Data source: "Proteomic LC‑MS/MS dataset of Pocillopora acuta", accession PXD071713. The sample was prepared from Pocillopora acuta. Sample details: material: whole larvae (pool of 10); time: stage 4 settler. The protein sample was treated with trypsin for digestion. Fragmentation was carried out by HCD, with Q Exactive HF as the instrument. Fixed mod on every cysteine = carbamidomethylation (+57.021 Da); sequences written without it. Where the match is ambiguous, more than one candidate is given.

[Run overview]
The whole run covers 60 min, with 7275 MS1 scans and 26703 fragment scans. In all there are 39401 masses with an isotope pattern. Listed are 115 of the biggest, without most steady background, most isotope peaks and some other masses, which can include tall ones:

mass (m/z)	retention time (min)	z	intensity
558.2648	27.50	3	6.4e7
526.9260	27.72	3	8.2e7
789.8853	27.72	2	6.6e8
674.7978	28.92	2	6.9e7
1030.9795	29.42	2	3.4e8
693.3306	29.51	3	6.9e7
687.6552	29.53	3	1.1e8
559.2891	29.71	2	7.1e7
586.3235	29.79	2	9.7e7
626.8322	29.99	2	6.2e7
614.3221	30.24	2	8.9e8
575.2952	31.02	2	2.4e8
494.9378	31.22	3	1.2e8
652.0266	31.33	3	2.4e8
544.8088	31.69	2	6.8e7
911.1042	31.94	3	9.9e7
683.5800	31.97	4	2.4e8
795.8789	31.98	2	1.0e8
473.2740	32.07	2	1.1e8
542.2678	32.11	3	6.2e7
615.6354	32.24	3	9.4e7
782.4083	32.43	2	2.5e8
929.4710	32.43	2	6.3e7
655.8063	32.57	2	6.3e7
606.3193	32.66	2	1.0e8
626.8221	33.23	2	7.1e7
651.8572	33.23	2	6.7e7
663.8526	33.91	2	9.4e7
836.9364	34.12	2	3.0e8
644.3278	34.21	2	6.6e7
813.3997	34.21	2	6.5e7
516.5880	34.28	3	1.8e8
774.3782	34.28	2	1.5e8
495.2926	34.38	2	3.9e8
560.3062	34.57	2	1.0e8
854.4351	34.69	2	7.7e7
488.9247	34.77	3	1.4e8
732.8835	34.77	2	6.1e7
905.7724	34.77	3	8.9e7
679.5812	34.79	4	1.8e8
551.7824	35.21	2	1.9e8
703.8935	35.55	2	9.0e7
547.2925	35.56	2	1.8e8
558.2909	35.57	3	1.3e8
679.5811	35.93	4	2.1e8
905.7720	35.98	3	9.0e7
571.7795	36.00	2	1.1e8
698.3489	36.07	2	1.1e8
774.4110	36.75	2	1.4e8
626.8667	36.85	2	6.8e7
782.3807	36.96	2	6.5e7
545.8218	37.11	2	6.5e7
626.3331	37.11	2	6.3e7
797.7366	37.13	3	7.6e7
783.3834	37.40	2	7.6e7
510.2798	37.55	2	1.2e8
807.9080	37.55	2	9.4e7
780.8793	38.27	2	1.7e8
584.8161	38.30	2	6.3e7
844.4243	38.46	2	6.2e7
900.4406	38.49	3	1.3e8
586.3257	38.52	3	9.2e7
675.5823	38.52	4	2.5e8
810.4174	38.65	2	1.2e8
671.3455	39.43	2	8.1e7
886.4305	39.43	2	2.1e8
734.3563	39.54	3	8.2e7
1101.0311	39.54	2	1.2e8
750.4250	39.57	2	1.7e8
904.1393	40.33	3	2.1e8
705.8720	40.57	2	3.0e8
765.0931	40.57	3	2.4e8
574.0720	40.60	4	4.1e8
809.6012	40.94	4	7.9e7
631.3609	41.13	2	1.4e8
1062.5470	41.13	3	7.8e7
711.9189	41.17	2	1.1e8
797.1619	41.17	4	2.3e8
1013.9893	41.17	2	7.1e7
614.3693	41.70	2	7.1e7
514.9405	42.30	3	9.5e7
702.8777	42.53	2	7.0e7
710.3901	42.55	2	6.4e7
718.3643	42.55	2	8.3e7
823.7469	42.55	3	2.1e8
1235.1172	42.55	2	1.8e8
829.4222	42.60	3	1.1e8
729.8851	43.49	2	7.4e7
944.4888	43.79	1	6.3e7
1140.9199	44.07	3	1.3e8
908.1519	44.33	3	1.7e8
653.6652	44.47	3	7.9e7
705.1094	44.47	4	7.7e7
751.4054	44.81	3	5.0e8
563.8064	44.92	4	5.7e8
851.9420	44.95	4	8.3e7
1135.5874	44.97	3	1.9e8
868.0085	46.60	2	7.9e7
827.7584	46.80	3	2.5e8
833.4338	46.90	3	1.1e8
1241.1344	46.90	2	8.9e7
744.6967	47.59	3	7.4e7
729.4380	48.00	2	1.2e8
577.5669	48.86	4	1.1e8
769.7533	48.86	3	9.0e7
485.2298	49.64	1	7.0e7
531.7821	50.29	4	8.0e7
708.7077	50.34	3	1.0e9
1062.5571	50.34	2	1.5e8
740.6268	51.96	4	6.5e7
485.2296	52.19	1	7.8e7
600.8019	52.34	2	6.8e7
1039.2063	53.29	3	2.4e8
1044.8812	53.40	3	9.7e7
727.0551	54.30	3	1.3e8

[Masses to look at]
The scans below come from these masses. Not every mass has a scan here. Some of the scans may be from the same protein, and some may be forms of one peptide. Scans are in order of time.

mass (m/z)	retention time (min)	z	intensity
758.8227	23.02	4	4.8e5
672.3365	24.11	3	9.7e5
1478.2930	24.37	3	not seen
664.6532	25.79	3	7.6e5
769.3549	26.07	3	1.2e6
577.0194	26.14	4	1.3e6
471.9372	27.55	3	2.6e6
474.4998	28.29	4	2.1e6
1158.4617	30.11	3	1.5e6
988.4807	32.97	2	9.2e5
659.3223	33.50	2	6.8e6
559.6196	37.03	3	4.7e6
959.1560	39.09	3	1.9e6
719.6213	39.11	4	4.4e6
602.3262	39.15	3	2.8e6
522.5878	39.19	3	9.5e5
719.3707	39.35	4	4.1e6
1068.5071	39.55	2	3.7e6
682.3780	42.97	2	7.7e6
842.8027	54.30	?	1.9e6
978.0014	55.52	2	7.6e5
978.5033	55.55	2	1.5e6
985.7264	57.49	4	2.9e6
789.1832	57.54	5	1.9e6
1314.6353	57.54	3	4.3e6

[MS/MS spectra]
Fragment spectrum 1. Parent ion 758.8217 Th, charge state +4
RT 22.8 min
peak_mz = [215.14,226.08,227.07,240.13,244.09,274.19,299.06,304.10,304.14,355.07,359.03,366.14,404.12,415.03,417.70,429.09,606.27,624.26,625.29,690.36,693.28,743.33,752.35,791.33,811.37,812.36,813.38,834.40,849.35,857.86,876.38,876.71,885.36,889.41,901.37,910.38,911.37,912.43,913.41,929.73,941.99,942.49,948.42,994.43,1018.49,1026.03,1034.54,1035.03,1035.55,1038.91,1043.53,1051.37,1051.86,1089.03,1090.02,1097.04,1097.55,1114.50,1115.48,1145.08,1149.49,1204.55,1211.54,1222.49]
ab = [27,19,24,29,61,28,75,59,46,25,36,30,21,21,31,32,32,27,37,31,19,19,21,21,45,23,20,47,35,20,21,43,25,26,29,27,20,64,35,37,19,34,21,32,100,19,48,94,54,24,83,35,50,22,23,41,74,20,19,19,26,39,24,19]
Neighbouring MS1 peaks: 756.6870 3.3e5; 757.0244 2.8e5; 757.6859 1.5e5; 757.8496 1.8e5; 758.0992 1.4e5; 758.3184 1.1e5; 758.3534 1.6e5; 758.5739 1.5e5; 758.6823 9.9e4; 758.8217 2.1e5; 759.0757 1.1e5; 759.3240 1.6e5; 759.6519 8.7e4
Likeliest peptide: DQCGCIHENEYYEKGEPSPLECSTK as its M+2 isotope 0.85
Peak labels: b2-H2O at 226.08 | b2-NH3 at 227.07 | b2 at 244.09 | b3 at 404.12 | y7++ at 417.70 | y5 at 624.26 | y7 at 834.40 | y22+++ at 876.38 | y22+++ M+1 at 876.71 | y23+++ at 929.73 | y9 at 1018.49 | y11 at 1204.55

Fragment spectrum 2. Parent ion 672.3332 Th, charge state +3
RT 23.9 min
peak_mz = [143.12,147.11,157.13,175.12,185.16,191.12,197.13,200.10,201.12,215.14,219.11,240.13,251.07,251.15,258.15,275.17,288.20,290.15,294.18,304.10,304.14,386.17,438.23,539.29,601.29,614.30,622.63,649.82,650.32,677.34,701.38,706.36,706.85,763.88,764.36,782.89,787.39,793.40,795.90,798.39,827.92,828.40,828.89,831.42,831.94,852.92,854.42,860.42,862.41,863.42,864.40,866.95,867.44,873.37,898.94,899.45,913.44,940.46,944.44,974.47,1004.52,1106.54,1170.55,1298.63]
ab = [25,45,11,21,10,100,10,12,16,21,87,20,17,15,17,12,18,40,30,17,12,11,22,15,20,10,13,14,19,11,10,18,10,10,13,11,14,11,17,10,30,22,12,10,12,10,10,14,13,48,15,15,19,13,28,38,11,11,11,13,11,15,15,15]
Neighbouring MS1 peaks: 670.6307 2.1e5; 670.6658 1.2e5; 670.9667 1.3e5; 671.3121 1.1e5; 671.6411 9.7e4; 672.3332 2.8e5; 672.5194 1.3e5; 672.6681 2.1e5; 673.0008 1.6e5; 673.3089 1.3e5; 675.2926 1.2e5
Likeliest peptide: AFAAGADIKEM(+15.99)QNLTYQK 0.98
Peak labels: y1 at 147.11 | a2 at 191.12 | int(LT-H2O) at 197.13 | int(AAG) at 200.10 | int(LT) at 215.14 | b2 at 219.11 | y2-NH3 at 258.15 | y2 at 275.17 | b3 at 290.15 | y3 at 438.23 | y4 at 539.29 | y10++ at 649.82 | y11++ at 706.36 | y12++ at 763.88 | y14++ at 827.92 | y15-CH4SO++ at 831.42 | y15-H2O++ at 854.42 | b16-NH3++ at 862.41 | y15++ at 863.42 | y16-CH4SO++ at 866.95 | y16++ at 898.94 | y16++ M+1 at 899.45 | y9 at 1170.55 | y10 at 1298.63

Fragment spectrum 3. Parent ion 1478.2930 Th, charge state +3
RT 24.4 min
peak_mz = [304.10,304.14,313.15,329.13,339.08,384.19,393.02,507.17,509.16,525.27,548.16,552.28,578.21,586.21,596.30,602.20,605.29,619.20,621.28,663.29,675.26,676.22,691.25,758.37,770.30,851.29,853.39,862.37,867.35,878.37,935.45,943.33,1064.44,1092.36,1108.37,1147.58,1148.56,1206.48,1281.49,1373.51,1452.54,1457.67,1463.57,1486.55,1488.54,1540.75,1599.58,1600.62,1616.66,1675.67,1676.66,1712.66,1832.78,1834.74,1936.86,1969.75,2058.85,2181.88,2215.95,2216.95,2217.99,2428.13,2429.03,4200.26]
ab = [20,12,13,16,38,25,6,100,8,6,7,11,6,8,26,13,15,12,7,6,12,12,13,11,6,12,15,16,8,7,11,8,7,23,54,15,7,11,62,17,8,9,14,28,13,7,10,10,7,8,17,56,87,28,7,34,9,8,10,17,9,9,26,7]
Likeliest peptide: unknown

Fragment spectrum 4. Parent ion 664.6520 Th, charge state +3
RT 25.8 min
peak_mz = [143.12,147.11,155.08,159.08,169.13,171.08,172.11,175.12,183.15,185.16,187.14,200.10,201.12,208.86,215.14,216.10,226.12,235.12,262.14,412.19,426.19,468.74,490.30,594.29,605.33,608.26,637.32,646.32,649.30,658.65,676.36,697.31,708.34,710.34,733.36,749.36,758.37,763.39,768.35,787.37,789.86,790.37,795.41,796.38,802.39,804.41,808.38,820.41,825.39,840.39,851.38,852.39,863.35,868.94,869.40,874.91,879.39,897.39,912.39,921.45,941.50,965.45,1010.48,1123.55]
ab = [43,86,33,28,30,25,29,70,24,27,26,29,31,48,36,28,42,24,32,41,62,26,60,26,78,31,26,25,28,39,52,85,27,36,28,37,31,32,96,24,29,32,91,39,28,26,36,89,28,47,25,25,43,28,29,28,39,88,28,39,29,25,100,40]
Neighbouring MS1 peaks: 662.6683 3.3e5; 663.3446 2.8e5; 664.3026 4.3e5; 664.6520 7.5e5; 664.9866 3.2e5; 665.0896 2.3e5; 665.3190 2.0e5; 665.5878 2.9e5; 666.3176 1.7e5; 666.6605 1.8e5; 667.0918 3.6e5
Likeliest peptide: QALTNM(+15.99)GHILEAGGSSFDK 0.99
Peak labels: y1 at 147.11 | a2 at 172.11 | b2 at 200.10 | y2 at 262.14 | b8-H2O++ at 426.19 | p-H2O+++ at 658.65 | y7 at 697.31 | y8 at 768.35 | y15++ at 789.86 | y16-CH4SO++ at 808.38 | y16++ at 840.39 | b8-H2O at 851.38 | b8-H2O M+1 at 852.39 | b8 at 869.40 | y9-H2O at 879.39 | y9 at 897.39 | b9-NH3 at 965.45 | y10 at 1010.48

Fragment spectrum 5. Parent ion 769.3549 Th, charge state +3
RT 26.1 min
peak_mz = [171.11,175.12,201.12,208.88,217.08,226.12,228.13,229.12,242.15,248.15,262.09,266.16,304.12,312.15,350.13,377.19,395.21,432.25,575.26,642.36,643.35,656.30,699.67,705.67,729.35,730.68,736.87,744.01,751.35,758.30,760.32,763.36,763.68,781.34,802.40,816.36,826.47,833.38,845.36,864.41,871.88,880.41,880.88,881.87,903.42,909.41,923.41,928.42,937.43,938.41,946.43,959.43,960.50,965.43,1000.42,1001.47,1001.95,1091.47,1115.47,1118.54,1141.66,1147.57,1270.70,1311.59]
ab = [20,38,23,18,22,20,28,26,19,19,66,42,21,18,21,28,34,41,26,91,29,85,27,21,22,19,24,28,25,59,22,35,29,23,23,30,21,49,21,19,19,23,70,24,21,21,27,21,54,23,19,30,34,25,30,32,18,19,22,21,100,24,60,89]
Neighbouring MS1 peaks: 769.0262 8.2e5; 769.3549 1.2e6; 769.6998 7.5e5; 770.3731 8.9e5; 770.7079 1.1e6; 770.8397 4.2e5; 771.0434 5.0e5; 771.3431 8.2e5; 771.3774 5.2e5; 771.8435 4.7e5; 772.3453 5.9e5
Likeliest peptide: TCLGLEYGVPVDNKPGCHCK as its M+2 isotope 0.70
Peak labels: b2 at 262.09 | y11++ at 656.30 | y6 at 758.30 | y15-NH3++ at 871.88 | y15++ at 880.41 | y16-NH3++ at 928.42 | y9 at 1115.47 | y11 at 1311.59

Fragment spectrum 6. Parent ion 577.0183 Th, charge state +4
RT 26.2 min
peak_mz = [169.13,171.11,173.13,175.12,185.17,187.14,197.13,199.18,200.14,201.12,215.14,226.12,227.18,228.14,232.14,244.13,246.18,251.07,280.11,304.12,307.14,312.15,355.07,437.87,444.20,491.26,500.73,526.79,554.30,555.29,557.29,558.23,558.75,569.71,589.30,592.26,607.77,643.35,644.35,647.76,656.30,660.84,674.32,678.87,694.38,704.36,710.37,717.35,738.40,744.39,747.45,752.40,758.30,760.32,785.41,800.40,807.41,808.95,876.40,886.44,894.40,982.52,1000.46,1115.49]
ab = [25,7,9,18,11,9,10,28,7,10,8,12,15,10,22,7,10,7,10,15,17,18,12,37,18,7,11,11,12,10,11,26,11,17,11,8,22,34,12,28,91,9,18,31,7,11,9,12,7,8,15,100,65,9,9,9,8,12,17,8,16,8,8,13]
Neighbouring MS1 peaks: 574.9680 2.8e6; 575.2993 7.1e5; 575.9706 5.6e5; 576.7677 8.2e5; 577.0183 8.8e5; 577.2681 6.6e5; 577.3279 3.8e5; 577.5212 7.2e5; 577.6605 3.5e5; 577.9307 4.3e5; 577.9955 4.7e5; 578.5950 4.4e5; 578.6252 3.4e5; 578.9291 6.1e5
Likeliest peptide: TCLGLEYGVPVDNKPGCHCK as its M+1 isotope 0.90
Peak labels: y2 at 307.14 | int(PVD) at 312.15 | y11+++ at 437.87 | y3 at 444.20 | y8++ at 500.73 | y9++ at 558.23 | y10++ at 607.77 | y11++ at 656.30 | b6 at 674.32 | y6 at 758.30 | b8-H2O at 876.40 | b8 at 894.40 | y8 at 1000.46 | y9 at 1115.49

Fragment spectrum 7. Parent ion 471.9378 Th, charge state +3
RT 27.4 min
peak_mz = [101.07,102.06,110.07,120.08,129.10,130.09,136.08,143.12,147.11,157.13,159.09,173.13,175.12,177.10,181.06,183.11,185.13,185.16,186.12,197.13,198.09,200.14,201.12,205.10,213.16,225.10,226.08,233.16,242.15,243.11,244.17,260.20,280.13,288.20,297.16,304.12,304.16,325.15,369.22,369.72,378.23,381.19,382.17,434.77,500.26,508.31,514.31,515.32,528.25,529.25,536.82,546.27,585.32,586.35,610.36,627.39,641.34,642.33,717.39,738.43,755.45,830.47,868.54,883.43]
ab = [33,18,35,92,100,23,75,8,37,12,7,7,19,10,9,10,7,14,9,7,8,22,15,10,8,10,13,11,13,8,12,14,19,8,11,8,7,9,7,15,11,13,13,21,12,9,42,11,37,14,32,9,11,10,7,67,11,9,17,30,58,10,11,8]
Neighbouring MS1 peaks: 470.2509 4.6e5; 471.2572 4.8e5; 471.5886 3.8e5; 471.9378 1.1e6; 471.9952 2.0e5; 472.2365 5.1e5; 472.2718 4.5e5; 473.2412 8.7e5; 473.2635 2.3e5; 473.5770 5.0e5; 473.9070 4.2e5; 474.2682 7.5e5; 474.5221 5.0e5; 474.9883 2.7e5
Likeliest peptide: QNVGFIQLNRPK 0.99
Peak labels: a1 at 101.07 | imm(F) at 120.08 | y1-H2O at 129.10 | y1-NH3 at 130.09 | y1 at 147.11 | int(GF-CO) at 177.10 | int(GF) at 205.10 | b2-H2O at 225.10 | b2-NH3 at 226.08 | int(IQ) at 242.15 | b2 at 243.11 | y2 at 244.17 | int(VGF) at 304.16 | b3-NH3 at 325.15 | y6-NH3++ at 369.72 | y6++ at 378.23 | b4-H2O at 381.19 | b4-NH3 at 382.17 | y7++ at 434.77 | y8++ at 508.31 | y4 at 514.31 | b5-H2O at 528.25 | b5-NH3 at 529.25 | y9++ at 536.82 | b5 at 546.27 | y10++ at 586.35 | y5 at 627.39 | b6-H2O at 641.34 | b6-NH3 at 642.33 | y6-NH3 at 738.43 | y6 at 755.45 | y7 at 868.54

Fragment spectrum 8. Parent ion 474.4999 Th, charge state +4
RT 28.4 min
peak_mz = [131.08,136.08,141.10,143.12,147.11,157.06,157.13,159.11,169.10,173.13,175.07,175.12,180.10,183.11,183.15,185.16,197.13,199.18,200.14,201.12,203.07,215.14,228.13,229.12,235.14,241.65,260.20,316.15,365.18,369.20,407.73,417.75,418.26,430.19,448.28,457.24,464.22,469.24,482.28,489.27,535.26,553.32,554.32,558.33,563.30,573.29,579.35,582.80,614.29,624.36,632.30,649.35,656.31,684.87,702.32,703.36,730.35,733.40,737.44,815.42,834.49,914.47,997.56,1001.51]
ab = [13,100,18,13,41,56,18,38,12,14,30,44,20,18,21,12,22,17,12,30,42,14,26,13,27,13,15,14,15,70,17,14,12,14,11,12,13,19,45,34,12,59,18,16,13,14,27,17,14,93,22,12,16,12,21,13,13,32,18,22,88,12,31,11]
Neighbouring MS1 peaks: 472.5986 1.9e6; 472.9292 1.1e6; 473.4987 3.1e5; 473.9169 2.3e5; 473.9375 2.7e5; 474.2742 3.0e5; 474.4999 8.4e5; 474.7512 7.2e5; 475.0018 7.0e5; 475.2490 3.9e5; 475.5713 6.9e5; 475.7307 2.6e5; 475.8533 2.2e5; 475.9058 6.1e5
Likeliest peptide: SDLNPADGKYPIAALGHR 0.99
Peak labels: imm(Y) at 136.08 | int(PA-CO) at 141.10 | int(PA) at 169.10 | a2 at 175.07 | y1 at 175.12 | int(LN-CO) at 200.14 | int(DL-CO) at 201.12 | b2 at 203.07 | int(LN) at 228.13 | int(DL) at 229.12 | y4++ at 241.65 | b3 at 316.15 | y3 at 369.20 | y8++ at 417.75 | b4 at 430.19 | int(DGKY) at 464.22 | int(PADGK) at 469.24 | y4 at 482.28 | y14+++ at 489.27 | y5 at 553.32 | y6 at 624.36 | int(PADGKY) at 632.30 | y12++ at 649.35 | y13++ at 684.87 | y14++ at 733.40 | y7 at 737.44 | y8 at 834.49 | y9 at 997.56

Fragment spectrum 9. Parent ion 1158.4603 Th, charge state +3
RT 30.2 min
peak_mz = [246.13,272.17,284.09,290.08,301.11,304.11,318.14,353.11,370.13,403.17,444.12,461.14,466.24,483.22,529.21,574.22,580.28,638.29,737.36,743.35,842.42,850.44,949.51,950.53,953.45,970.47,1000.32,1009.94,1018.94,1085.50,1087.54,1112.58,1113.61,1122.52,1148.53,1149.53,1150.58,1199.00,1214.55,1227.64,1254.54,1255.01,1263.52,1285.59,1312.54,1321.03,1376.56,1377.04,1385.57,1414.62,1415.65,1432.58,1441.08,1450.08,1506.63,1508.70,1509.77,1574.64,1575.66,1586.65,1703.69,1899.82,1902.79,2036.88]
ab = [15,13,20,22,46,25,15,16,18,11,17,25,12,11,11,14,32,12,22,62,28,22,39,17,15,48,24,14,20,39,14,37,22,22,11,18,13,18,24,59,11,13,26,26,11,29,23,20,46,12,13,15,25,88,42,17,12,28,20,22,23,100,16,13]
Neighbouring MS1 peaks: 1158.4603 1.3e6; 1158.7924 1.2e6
Likeliest peptide: GNECIEEDECAEHPVECEAEDQVYNSFGR as its M+1 isotope 0.99
Peak labels: b3-NH3 at 284.09 | int(EC) at 290.08 | b3 at 301.11 | int(ECI) at 403.17 | b4-NH3 at 444.12 | b4 at 461.14 | y4 at 466.24 | b5 at 574.22 | y5 at 580.28 | y6 at 743.35 | y7 at 842.42 | y8-NH3 at 953.45 | y8 at 970.47 | y17-H2O++ at 1009.94 | y17++ at 1018.94 | y9 at 1085.50 | y20++ at 1199.00 | y10 at 1214.55 | y21-H2O++ at 1254.54 | y21-NH3++ at 1255.01 | y21++ at 1263.52 | y11 at 1285.59 | y22-NH3++ at 1312.54 | y22++ at 1321.03 | y23-H2O++ at 1376.56 | y23-NH3++ at 1377.04 | y23++ at 1385.57 | y12 at 1414.62 | y24-H2O++ at 1441.08 | y24++ at 1450.08 | y25++ at 1506.63 | y13 at 1574.64 | y26++ at 1586.65 | y14 at 1703.69 | y16 at 1899.82 | y17 at 2036.88

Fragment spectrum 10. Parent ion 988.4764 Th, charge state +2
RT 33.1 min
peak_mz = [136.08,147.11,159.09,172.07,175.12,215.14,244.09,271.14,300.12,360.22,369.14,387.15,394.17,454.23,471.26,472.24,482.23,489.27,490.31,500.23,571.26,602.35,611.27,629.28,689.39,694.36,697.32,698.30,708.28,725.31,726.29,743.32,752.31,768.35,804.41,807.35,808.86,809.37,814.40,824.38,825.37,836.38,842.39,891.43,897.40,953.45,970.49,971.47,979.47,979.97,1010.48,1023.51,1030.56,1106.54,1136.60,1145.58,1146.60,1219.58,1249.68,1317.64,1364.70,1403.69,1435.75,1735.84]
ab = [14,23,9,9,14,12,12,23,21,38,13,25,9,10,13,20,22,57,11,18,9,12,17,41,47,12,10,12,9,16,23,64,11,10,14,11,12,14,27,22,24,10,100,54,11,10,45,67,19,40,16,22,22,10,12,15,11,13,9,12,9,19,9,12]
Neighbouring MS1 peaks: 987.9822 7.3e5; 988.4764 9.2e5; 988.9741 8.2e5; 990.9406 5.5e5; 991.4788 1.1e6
Relative to scan 4, this peptide measures about 16.00 Da lighter. The peaks in common include that scan's y1, y7, y8, y9 and y10.
Likeliest peptide: QALTNMGHILEAGGSSFDK 0.90
Peak labels: y1 at 147.11 | y7 at 697.32 | y8 at 768.35 | b8-NH3 at 836.38 | y9 at 897.40 | p-H2O++ at 979.47 | p-NH3++ at 979.97 | y10 at 1010.48 | y11-NH3 at 1106.54 | y13 at 1317.64

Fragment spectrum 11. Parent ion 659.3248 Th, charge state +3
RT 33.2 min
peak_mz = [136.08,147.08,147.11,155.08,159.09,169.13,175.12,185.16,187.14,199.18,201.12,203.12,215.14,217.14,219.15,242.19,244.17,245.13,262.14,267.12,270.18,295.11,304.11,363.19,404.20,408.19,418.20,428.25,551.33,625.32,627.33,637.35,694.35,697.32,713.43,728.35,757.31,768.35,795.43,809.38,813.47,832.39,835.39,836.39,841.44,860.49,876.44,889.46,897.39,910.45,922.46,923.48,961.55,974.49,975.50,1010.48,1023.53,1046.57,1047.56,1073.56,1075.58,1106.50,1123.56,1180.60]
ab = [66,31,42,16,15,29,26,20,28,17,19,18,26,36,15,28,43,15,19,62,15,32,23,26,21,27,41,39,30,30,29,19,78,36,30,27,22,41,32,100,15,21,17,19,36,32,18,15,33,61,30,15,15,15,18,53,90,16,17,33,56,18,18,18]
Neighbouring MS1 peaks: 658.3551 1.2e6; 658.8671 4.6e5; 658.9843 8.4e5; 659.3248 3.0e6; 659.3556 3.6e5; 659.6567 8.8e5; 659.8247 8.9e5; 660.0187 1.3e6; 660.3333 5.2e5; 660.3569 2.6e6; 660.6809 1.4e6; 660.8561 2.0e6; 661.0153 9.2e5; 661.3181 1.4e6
The same neutral mass as scan 10, at another charge and at about the same time. Shared peaks include scan 10's y1, y7, y8, y9 and y10.
Likeliest peptide: QALTNMGHILEAGGSSFDK 0.90
Peak labels: y1 at 147.11 | y2 at 262.14 | b8-H2O++ at 418.20 | y7 at 697.32 | y8 at 768.35 | y16++ at 832.39 | b8-H2O at 835.39 | y9 at 897.39 | y10 at 1010.48 | y11 at 1123.56
Probably mixed in: M(+15.99)FLDGIYVSEK, charge 2, m/z 659.32; its peaks: b2 at 295.11 | y3 at 363.19 | b3 at 408.19 | y5 at 625.32 | y7 at 795.43 | y8 at 910.45

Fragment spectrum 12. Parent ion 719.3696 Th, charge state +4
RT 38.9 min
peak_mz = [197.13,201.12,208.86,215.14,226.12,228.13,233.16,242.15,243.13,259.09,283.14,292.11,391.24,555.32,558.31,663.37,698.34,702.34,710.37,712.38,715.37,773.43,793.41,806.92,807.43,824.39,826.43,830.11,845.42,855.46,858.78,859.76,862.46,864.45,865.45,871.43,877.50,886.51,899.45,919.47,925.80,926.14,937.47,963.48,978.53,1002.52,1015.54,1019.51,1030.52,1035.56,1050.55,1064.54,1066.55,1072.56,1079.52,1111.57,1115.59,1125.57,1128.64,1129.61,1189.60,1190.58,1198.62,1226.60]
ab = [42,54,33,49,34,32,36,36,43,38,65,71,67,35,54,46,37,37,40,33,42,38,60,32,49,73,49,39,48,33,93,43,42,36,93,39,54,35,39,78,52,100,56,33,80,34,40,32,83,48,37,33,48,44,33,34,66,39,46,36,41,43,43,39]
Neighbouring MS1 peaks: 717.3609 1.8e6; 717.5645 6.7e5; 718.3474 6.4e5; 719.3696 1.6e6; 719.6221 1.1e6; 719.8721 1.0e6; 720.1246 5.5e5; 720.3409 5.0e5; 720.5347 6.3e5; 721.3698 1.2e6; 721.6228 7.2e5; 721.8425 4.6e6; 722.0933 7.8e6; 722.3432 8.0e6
Likeliest peptide: VGGSPVSFPYRDPTEAVHIQAQFPFK 0.90
Peak labels: b4-H2O at 283.14 | y3 at 391.24 | y9++ at 558.31 | y18+++ at 715.37 | y20+++ at 793.41 | y14++ at 806.92 | y14++ M+1 at 807.43 | y21+++ at 826.43 | y22+++ at 858.78 | y15++ at 864.45 | y7 at 865.45 | b17-H2O++ at 871.43 | y25+++ at 925.80 | y25+++ M+1 at 926.14 | y8 at 978.53 | y18++ at 1072.56 | y9 at 1115.59 | y20++ at 1189.60

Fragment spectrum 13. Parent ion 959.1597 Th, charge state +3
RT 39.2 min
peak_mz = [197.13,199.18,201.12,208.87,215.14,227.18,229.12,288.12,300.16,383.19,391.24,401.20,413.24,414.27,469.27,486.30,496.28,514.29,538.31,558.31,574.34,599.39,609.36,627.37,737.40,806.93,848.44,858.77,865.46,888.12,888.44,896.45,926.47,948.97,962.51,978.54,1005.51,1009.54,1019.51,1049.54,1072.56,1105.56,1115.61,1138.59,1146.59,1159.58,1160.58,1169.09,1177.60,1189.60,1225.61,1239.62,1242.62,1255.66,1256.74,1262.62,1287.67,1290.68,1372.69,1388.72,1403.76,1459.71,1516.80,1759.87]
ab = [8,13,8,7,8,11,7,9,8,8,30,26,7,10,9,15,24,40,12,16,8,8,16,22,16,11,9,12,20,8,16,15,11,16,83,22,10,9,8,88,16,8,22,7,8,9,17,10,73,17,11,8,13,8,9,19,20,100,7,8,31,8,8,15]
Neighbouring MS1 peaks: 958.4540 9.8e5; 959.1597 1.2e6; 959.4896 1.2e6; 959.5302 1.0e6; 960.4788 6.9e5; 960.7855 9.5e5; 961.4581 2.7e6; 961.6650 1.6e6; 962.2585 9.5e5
Likeliest peptide: VGGSPVSFPYRDPTEAVHIQAQFPFK as its M+1 isotope 0.90
Peak labels: int(EAV) at 300.16 | y3 at 391.24 | int(TEAV) at 401.20 | y4 at 538.31 | y9++ at 558.31 | y6 at 737.40 | y14++ at 806.93 | y7-NH3 at 848.44 | y7 at 865.46 | b18++ at 948.97 | y8 at 978.54 | b19++ at 1005.51 | y18++ at 1072.56 | y9 at 1115.61 | b22-NH3++ at 1160.58 | b22++ at 1169.09 | y20++ at 1189.60 | b23++ at 1242.62 | b12 at 1262.62 | y22++ at 1287.67 | b17 at 1759.87

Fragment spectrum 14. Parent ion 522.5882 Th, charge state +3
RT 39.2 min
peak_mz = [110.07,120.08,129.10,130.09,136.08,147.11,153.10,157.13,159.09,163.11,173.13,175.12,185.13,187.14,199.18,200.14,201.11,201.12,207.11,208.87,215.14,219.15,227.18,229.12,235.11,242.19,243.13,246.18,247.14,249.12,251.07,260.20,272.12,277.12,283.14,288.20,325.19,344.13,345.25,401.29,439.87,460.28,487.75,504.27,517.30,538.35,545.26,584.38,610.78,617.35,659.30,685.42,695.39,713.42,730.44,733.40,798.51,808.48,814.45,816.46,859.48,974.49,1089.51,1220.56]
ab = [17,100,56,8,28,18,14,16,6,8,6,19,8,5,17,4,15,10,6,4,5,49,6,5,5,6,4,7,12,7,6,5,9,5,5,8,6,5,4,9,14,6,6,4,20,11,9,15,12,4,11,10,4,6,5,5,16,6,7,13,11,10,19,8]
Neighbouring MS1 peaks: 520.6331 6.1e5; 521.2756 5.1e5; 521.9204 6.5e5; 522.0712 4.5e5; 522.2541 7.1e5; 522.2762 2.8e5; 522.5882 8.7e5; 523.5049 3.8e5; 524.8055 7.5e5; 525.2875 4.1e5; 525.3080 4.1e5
Likeliest peptide: VFPMDCEFHLLR as its M+2 isotope 0.99
Peak labels: imm(H) at 110.07 | imm(F) at 120.08 | y1 at 175.12 | int(LL-CO) at 199.18 | a2 at 219.15 | int(LL) at 227.18 | b2 at 247.14 | int(EF-CO) at 249.12 | int(EF) at 277.12 | y2 at 288.20 | int(PMD) at 344.13 | y3 at 401.29 | y10+++ at 439.87 | y7++ at 487.75 | y4 at 538.35 | y8++ at 545.26 | y9++ at 610.78 | y10++ at 659.30 | y5 at 685.42 | y6 at 814.45 | y7 at 974.49 | y8 at 1089.51 | y9 at 1220.56

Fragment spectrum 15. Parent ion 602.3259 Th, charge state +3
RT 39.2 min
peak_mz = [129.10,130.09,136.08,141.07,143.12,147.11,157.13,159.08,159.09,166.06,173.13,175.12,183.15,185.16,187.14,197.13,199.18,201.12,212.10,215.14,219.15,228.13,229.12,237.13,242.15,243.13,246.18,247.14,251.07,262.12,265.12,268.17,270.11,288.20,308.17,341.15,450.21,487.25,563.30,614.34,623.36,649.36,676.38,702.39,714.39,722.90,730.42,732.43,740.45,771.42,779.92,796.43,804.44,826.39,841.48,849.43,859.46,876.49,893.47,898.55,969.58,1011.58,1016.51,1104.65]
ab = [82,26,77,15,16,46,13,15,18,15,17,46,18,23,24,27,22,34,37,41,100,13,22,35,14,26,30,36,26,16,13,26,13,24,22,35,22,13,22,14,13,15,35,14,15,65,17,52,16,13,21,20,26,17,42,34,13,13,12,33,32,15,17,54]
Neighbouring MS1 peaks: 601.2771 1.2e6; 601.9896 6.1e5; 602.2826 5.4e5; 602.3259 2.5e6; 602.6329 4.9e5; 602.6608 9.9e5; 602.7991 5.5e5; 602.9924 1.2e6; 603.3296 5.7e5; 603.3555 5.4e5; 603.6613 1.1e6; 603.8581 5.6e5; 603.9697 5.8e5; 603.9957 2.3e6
Likeliest peptide: VFNPNEPFKPLFEVK 0.90
Peak labels: y1-H2O at 129.10 | y1-NH3 at 130.09 | y1 at 147.11 | a2 at 219.15 | y2 at 246.18 | b2 at 247.14 | int(PNE) at 341.15 | int(PLFE) at 487.25 | y12++ at 722.90 | y6 at 732.43 | y13++ at 779.92 | y9 at 1104.65

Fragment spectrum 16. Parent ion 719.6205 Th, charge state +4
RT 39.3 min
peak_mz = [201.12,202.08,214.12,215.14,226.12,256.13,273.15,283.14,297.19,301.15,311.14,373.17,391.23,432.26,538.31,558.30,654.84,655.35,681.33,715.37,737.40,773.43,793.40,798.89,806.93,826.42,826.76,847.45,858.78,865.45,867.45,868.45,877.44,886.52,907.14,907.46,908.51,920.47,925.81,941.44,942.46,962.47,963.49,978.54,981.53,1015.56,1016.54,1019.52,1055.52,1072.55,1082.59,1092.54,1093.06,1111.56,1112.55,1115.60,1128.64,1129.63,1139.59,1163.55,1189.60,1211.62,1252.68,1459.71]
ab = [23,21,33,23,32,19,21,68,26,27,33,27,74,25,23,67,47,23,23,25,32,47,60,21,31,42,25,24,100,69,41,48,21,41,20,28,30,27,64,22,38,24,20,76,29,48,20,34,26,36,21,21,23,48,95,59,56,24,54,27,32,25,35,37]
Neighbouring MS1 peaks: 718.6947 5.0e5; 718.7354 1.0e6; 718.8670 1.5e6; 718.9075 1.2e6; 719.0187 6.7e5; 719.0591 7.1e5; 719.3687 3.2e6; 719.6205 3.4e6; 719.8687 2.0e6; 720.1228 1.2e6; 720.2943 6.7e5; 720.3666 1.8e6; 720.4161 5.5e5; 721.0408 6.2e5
Likeliest peptide: VGGSPVSFPYRDPTEAVHIQAQFPFK as its M+1 isotope 0.99
Peak labels: int(GGS) at 202.08 | b3 at 214.12 | a4 at 273.15 | b4-H2O at 283.14 | b4 at 301.15 | y3 at 391.23 | y4 at 538.31 | y9++ at 558.30 | y18+++ at 715.37 | y6 at 737.40 | y20+++ at 793.40 | y14++ at 806.93 | y21+++ at 826.42 | y22+++ at 858.78 | y7 at 865.45 | y25+++ at 925.81 | y8 at 978.54 | y18++ at 1072.55 | y9 at 1115.60 | y20++ at 1189.60

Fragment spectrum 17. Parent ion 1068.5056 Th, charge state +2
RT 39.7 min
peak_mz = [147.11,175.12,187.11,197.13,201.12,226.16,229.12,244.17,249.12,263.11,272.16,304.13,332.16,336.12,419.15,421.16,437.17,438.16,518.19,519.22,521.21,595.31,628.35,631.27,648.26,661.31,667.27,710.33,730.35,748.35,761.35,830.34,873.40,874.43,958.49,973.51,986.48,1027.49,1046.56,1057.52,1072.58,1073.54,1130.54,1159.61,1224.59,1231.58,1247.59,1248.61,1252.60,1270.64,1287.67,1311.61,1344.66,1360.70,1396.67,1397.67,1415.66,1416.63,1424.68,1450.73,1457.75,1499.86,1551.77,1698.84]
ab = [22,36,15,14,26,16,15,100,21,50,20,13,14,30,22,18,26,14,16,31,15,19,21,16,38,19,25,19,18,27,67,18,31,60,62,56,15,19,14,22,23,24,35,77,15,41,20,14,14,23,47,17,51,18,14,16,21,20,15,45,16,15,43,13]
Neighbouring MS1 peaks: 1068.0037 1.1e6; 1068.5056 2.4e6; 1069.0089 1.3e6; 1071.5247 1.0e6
Likeliest peptide: SLAMEM(+15.99)ILTGDPISAEDAQK 0.70 or SLAM(+15.99)EMILTGDPISAEDAQK 0.20
The site of the modification is ambiguous.
Peak labels (best match): y1 at 147.11 | b2 at 201.12 | a3 at 244.17 | b3 at 272.16 | int(MEM(+15.99)I) at 521.21 | y6 at 661.31 | y7-H2O at 730.35 | y7 at 748.35 | y9 at 958.49 | y11 at 1130.54 | y12 at 1231.58 | y13 at 1344.66 | y14 at 1457.75
Probably mixed in: YGDTFTYQSVVILECDPK, charge 2, m/z 1068.00; its peaks: b3 at 336.12 | b4 at 437.17 | y4 at 519.22 | y5 at 648.26 | y6 at 761.35 | y7 at 874.43 | y8 at 973.51 | y10 at 1159.61 | y11 at 1287.67 | y12 at 1450.73 | y13 at 1551.77 | y14 at 1698.84

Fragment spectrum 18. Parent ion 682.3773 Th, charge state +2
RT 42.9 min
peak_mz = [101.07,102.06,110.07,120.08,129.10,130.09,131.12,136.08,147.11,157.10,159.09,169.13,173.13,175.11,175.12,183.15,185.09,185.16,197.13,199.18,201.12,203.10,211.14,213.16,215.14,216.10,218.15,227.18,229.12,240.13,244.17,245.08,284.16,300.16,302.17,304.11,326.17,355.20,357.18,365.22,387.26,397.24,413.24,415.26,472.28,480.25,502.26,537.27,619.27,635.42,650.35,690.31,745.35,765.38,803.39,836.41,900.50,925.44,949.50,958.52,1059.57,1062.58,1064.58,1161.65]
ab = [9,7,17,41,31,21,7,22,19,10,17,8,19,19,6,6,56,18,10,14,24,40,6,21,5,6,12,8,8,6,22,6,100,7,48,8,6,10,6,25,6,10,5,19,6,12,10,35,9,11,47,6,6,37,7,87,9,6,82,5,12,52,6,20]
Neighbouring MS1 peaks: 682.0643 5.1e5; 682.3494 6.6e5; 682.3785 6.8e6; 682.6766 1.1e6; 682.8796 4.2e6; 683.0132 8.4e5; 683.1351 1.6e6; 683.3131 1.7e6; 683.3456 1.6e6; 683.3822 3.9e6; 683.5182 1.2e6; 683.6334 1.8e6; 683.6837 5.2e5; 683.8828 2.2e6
Likeliest peptide: TTVLLADIGDFAK 0.99
Peak labels: imm(F) at 120.08 | y1-H2O at 129.10 | y1-NH3 at 130.09 | y1 at 147.11 | a2 at 175.11 | b2-H2O at 185.09 | int(VL-CO) at 185.16 | int(LL-CO) at 199.18 | y2-NH3 at 201.12 | b2 at 203.10 | int(VL) at 213.16 | y2 at 218.15 | int(LL) at 227.18 | int(DI) at 229.12 | b3-H2O at 284.16 | int(LAD) at 300.16 | b3 at 302.17 | int(ADIG) at 357.18 | y3 at 365.22 | a4 at 387.26 | b4-H2O at 397.24 | int(LLAD) at 413.24 | b4 at 415.26 | y4 at 480.25 | y5 at 537.27 | y6 at 650.35 | y7 at 765.38 | y8 at 836.41 | y9 at 949.50 | y10 at 1062.58 | y11 at 1161.65

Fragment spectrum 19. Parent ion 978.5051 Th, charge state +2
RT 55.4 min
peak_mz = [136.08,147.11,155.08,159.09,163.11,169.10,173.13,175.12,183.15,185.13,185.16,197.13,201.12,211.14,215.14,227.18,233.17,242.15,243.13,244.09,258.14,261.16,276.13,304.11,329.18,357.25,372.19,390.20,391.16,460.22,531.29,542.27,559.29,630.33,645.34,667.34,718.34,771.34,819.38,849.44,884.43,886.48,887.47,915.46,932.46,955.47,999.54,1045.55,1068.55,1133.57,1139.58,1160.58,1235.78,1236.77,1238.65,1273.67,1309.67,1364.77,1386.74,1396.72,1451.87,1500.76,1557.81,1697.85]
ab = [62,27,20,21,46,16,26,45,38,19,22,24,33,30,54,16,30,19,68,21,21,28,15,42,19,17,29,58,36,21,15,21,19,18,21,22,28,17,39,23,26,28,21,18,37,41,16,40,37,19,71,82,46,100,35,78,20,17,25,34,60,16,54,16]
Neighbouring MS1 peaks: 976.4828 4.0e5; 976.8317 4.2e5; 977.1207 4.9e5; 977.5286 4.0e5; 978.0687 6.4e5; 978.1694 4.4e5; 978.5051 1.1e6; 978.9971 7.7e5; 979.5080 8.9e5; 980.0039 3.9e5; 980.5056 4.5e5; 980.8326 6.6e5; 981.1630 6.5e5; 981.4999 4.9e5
Likeliest peptide: SGIPGFSAVALALNDFGYR as its M+1 isotope 0.99
Peak labels: imm(Y) at 136.08 | y1 at 175.12 | int(AVA) at 242.15 | b3 at 258.14 | int(SAVA) at 329.18 | int(PGFSA) at 460.22 | a6 at 531.29 | y4 at 542.27 | b6 at 559.29 | y6 at 771.34 | y16++ at 849.44 | y7 at 884.43 | b10 at 887.47 | y8 at 955.47 | y9 at 1068.55 | y10 at 1139.58 | y11 at 1238.65 | y13 at 1396.72 | y16 at 1697.85

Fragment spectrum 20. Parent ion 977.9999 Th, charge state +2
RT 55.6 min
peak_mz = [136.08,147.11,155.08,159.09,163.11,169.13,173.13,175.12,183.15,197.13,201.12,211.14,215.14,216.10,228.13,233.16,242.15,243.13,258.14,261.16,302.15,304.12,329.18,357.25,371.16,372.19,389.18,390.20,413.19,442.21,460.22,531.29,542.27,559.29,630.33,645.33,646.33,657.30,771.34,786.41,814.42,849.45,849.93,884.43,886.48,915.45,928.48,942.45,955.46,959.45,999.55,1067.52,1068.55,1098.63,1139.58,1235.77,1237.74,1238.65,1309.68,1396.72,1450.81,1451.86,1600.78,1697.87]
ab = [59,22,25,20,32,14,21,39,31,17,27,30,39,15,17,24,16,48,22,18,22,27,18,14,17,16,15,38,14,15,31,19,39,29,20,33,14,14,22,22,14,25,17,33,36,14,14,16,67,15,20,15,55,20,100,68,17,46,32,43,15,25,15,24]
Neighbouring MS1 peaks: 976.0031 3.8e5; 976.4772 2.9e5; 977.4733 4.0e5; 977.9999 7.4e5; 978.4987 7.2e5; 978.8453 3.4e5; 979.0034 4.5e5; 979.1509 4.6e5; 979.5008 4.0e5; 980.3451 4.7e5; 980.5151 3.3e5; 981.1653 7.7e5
Likeliest peptide: SGIPGFSAVALALNDFGYR 0.90
Peak labels: imm(Y) at 136.08 | y1 at 175.12 | int(AVA) at 242.15 | b3 at 258.14 | int(PGF) at 302.15 | int(SAVA) at 329.18 | int(PGFS) at 389.18 | int(PGFSA) at 460.22 | y4 at 542.27 | b6 at 559.29 | b7 at 646.33 | y5 at 657.30 | y6 at 771.34 | y16++ at 849.45 | y7 at 884.43 | y8 at 955.46 | y9 at 1068.55 | y10 at 1139.58 | y11 at 1238.65 | y12 at 1309.68 | y13 at 1396.72 | y16 at 1697.87

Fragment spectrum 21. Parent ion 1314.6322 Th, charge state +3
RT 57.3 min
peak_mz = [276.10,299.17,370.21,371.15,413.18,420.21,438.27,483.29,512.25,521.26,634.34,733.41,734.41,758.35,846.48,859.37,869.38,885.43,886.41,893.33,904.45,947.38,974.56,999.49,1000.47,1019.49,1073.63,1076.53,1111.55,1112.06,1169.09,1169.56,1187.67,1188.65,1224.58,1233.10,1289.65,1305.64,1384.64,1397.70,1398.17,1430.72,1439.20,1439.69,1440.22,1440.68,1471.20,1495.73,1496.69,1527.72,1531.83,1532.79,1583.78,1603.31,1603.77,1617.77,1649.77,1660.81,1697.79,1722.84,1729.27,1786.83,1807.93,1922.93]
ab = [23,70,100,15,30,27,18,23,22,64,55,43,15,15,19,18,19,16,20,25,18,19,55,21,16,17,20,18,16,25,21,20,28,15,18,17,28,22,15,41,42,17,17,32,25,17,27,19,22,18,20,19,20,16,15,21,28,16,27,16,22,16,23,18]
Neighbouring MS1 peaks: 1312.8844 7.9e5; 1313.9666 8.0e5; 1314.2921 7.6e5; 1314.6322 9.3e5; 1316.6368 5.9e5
Likeliest peptide: ALNALCDQLM(+15.99)SELQDALDDFETDKNVGAIVITGSEK as its M+2 isotope 0.95
Peak labels: b3 at 299.17 | b4 at 370.21 | y4 at 420.21 | b5 at 483.29 | y5 at 521.26 | y6 at 634.34 | y7 at 733.41 | b7 at 758.35 | y8 at 846.48 | b8-NH3 at 869.38 | b8 at 886.41 | y10 at 974.56 | b9 at 999.49 | y19++ at 1019.49 | y11 at 1073.63 | y21++ at 1111.55 | y21++ M+1 at 1112.06 | y22++ at 1169.09 | b11-CH4SO at 1169.56 | y12 at 1187.67 | y23-NH3++ at 1224.58 | y23++ at 1233.10 | y24++ at 1289.65 | y26++ at 1397.70 | y27-CH4SO++ at 1439.20 | y27-CH4SO++ M+1 at 1439.69 | y27++ at 1471.20 | y28++ at 1527.72 | y15 at 1531.83 | b14 at 1603.77 | y31++ at 1729.27 | y17 at 1807.93

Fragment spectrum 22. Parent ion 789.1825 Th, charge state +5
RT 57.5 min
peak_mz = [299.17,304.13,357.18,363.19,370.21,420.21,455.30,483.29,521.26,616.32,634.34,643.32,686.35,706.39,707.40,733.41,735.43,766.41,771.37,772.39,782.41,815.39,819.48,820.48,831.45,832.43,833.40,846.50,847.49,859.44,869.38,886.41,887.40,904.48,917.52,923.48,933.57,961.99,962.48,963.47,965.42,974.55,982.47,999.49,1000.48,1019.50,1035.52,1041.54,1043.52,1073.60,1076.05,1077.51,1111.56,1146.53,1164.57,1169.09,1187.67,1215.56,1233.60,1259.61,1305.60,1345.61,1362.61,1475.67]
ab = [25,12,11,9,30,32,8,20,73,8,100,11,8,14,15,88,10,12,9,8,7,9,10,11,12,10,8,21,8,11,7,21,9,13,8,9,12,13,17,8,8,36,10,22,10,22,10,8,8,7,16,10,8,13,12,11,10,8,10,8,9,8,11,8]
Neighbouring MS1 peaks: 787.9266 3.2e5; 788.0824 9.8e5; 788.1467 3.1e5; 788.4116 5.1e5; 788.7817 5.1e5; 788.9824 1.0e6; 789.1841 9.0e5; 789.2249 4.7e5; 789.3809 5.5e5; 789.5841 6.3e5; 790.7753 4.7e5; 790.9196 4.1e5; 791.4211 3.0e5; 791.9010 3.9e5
Likeliest peptide: ALNALCDQLM(+15.99)SELQDALDDFETDKNVGAIVITGSEK as its M+2 isotope 0.80 or ALNALCDQLM(+15.99)SELQ(+0.98)DALDDFETDKNVGAIVITGSEK as its M+1 isotope 0.15
Deamidation and a 13C precursor both add about 1 Da.
Peak labels (best match): b3 at 299.17 | int(DQL) at 357.18 | y3 at 363.19 | b4 at 370.21 | y4 at 420.21 | a5 at 455.30 | b5 at 483.29 | y5 at 521.26 | y6-H2O at 616.32 | y6 at 634.34 | b6 at 643.32 | y7 at 733.41 | y15++ at 766.41 | y8 at 846.50 | b8-NH3 at 869.38 | b8 at 886.41 | y17++ at 904.48 | y9 at 917.52 | y18++ at 961.99 | y10 at 974.55 | b9-NH3 at 982.47 | b9 at 999.49 | y19++ at 1019.50 | y20++ at 1076.05 | y21++ at 1111.56 | b10 at 1146.53 | y22++ at 1169.09 | y12 at 1187.67 | b11-H2O at 1215.56 | b12 at 1362.61 | b13 at 1475.67

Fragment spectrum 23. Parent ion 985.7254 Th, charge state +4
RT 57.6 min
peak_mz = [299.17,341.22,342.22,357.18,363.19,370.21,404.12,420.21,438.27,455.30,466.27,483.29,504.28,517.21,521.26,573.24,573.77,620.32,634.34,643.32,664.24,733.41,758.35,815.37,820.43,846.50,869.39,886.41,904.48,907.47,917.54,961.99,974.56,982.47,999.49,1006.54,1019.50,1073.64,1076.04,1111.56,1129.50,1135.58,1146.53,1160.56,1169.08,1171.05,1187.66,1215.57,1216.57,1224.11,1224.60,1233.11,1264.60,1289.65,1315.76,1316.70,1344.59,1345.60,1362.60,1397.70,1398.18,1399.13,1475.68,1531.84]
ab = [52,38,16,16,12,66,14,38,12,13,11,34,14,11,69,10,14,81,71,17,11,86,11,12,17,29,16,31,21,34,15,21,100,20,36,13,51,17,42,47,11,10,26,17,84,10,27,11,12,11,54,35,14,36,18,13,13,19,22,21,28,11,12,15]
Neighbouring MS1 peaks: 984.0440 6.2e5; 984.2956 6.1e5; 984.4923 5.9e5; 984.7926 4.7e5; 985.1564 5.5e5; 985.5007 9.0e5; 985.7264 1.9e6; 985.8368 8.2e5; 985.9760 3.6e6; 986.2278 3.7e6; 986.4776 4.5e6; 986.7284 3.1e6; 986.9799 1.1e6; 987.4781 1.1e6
Likeliest peptide: ALNALCDQLM(+15.99)SELQDALDDFETDKNVGAIVITGSEK 0.99
Peak labels: b3 at 299.17 | int(VGAI) at 341.22 | int(DQL) at 357.18 | y3 at 363.19 | b4 at 370.21 | int(CDQ) at 404.12 | y4 at 420.21 | a5 at 455.30 | b5-NH3 at 466.27 | b5 at 483.29 | int(LCDQ) at 517.21 | y5 at 521.26 | y6 at 634.34 | b6 at 643.32 | y7 at 733.41 | b7 at 758.35 | y8 at 846.50 | b8-NH3 at 869.39 | b8 at 886.41 | y17++ at 904.48 | y9 at 917.54 | y18++ at 961.99 | y10 at 974.56 | b9-NH3 at 982.47 | b9 at 999.49 | y19++ at 1019.50 | y20++ at 1076.04 | y21++ at 1111.56 | b10-NH3 at 1129.50 | b10 at 1146.53 | y22-NH3++ at 1160.56 | y22++ at 1169.08 | y12 at 1187.66 | y23-H2O++ at 1224.11 | y23-NH3++ at 1224.60 | y23++ at 1233.11 | y24++ at 1289.65 | y13 at 1315.76 | b12-H2O at 1344.59 | b12-H2O M+1 at 1345.60 | b12 at 1362.60 | b13 at 1475.68 | y15 at 1531.84

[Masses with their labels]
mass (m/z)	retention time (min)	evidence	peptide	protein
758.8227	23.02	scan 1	DQCGCIHENEYYEKGEPSPLECSTK as its M+2 isotope	VWFD domain-containing protein (A0A3M6TZU2)
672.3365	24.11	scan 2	AFAAGADIKEM(+15.99)QNLTYQK	enoyl-CoA hydratase (A0AAU9VYX3)
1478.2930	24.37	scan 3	unknown	-
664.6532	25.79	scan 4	QALTNM(+15.99)GHILEAGGSSFDK	Uncharacterized protein (A0AAU9WDB1)
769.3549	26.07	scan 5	TCLGLEYGVPVDNKPGCHCK as its M+2 isotope (uncertain)	VWFD domain-containing protein (A0A3M6TZU2), if the peptide is right
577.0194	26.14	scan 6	TCLGLEYGVPVDNKPGCHCK as its M+1 isotope	VWFD domain-containing protein (A0A3M6TZU2)
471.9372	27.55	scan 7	QNVGFIQLNRPK	enoyl-CoA hydratase (A0AAU9VYX3)
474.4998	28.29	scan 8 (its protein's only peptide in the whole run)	SDLNPADGKYPIAALGHR	Phospholipase B-like (A0A3M6URX5) (rests on one peptide)
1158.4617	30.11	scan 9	GNECIEEDECAEHPVECEAEDQVYNSFGR as its M+1 isotope	VWFD domain-containing protein (A0A3M6TZU2)
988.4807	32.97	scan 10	QALTNMGHILEAGGSSFDK	Uncharacterized protein (A0AAU9WDB1)
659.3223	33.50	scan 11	QALTNMGHILEAGGSSFDK	Uncharacterized protein (A0AAU9WDB1)
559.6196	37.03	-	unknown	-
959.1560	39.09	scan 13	VGGSPVSFPYRDPTEAVHIQAQFPFK as its M+1 isotope	VWFD domain-containing protein (A0A3M6TZU2)
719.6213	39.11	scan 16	VGGSPVSFPYRDPTEAVHIQAQFPFK as its M+1 isotope	VWFD domain-containing protein (A0A3M6TZU2)
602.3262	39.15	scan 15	VFNPNEPFKPLFEVK	VWFD domain-containing protein (A0A3M6TZU2)
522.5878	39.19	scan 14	VFPMDCEFHLLR as its M+2 isotope	VWFD domain-containing protein (A0A3M6TZU2)
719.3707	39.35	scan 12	VGGSPVSFPYRDPTEAVHIQAQFPFK	VWFD domain-containing protein (A0A3M6TZU2)
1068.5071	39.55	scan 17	SLAMEM(+15.99)ILTGDPISAEDAQK (site uncertain)	enoyl-CoA hydratase (A0AAU9VYX3)
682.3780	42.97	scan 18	TTVLLADIGDFAK	Uncharacterized protein (A0AAU9WDB1)
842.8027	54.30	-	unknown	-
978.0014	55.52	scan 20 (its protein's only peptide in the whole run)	SGIPGFSAVALALNDFGYR	Nicotinate phosphoribosyltransferase (A0A3M6TRL5) (rests on one peptide)
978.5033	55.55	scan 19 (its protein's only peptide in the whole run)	SGIPGFSAVALALNDFGYR as its M+1 isotope	Nicotinate phosphoribosyltransferase (A0A3M6TRL5) (rests on one peptide)
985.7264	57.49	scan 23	ALNALCDQLM(+15.99)SELQDALDDFETDKNVGAIVITGSEK	enoyl-CoA hydratase (A0AAU9VYX3)
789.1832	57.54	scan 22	ALNALCDQLM(+15.99)SELQDALDDFETDKNVGAIVITGSEK as its M+2 isotope (uncertain)	enoyl-CoA hydratase (A0AAU9VYX3)
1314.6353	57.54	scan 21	ALNALCDQLM(+15.99)SELQDALDDFETDKNVGAIVITGSEK as its M+2 isotope	enoyl-CoA hydratase (A0AAU9VYX3)

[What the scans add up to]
- Scans 1, 6, 9, 12, 13, 14, 15 and 16: 6 peptides of VWFD domain-containing protein (pdam_00007705, A0A3M6TZU2, Pocillopora damicornis). These scans cover residues 306-331, 616-627, 928-976, 992-1016 and 1151-1165 of its 1404 residues. Scan 5 may belong here too.
- Scans 2, 7, 17, 21, 22 and 23: 4 peptides of enoyl-CoA hydratase (PMEA_00026268, A0AAU9VYX3, Pocillopora meandrina). These scans cover residues 50-115 and 227-246 of its 331 residues.
- Scans 4, 10, 11 and 18: 2 peptides of Uncharacterized protein (PMEA_00003681, A0AAU9WDB1, Pocillopora meandrina). These scans cover residues 61-79 and 83-95 of its 139 residues.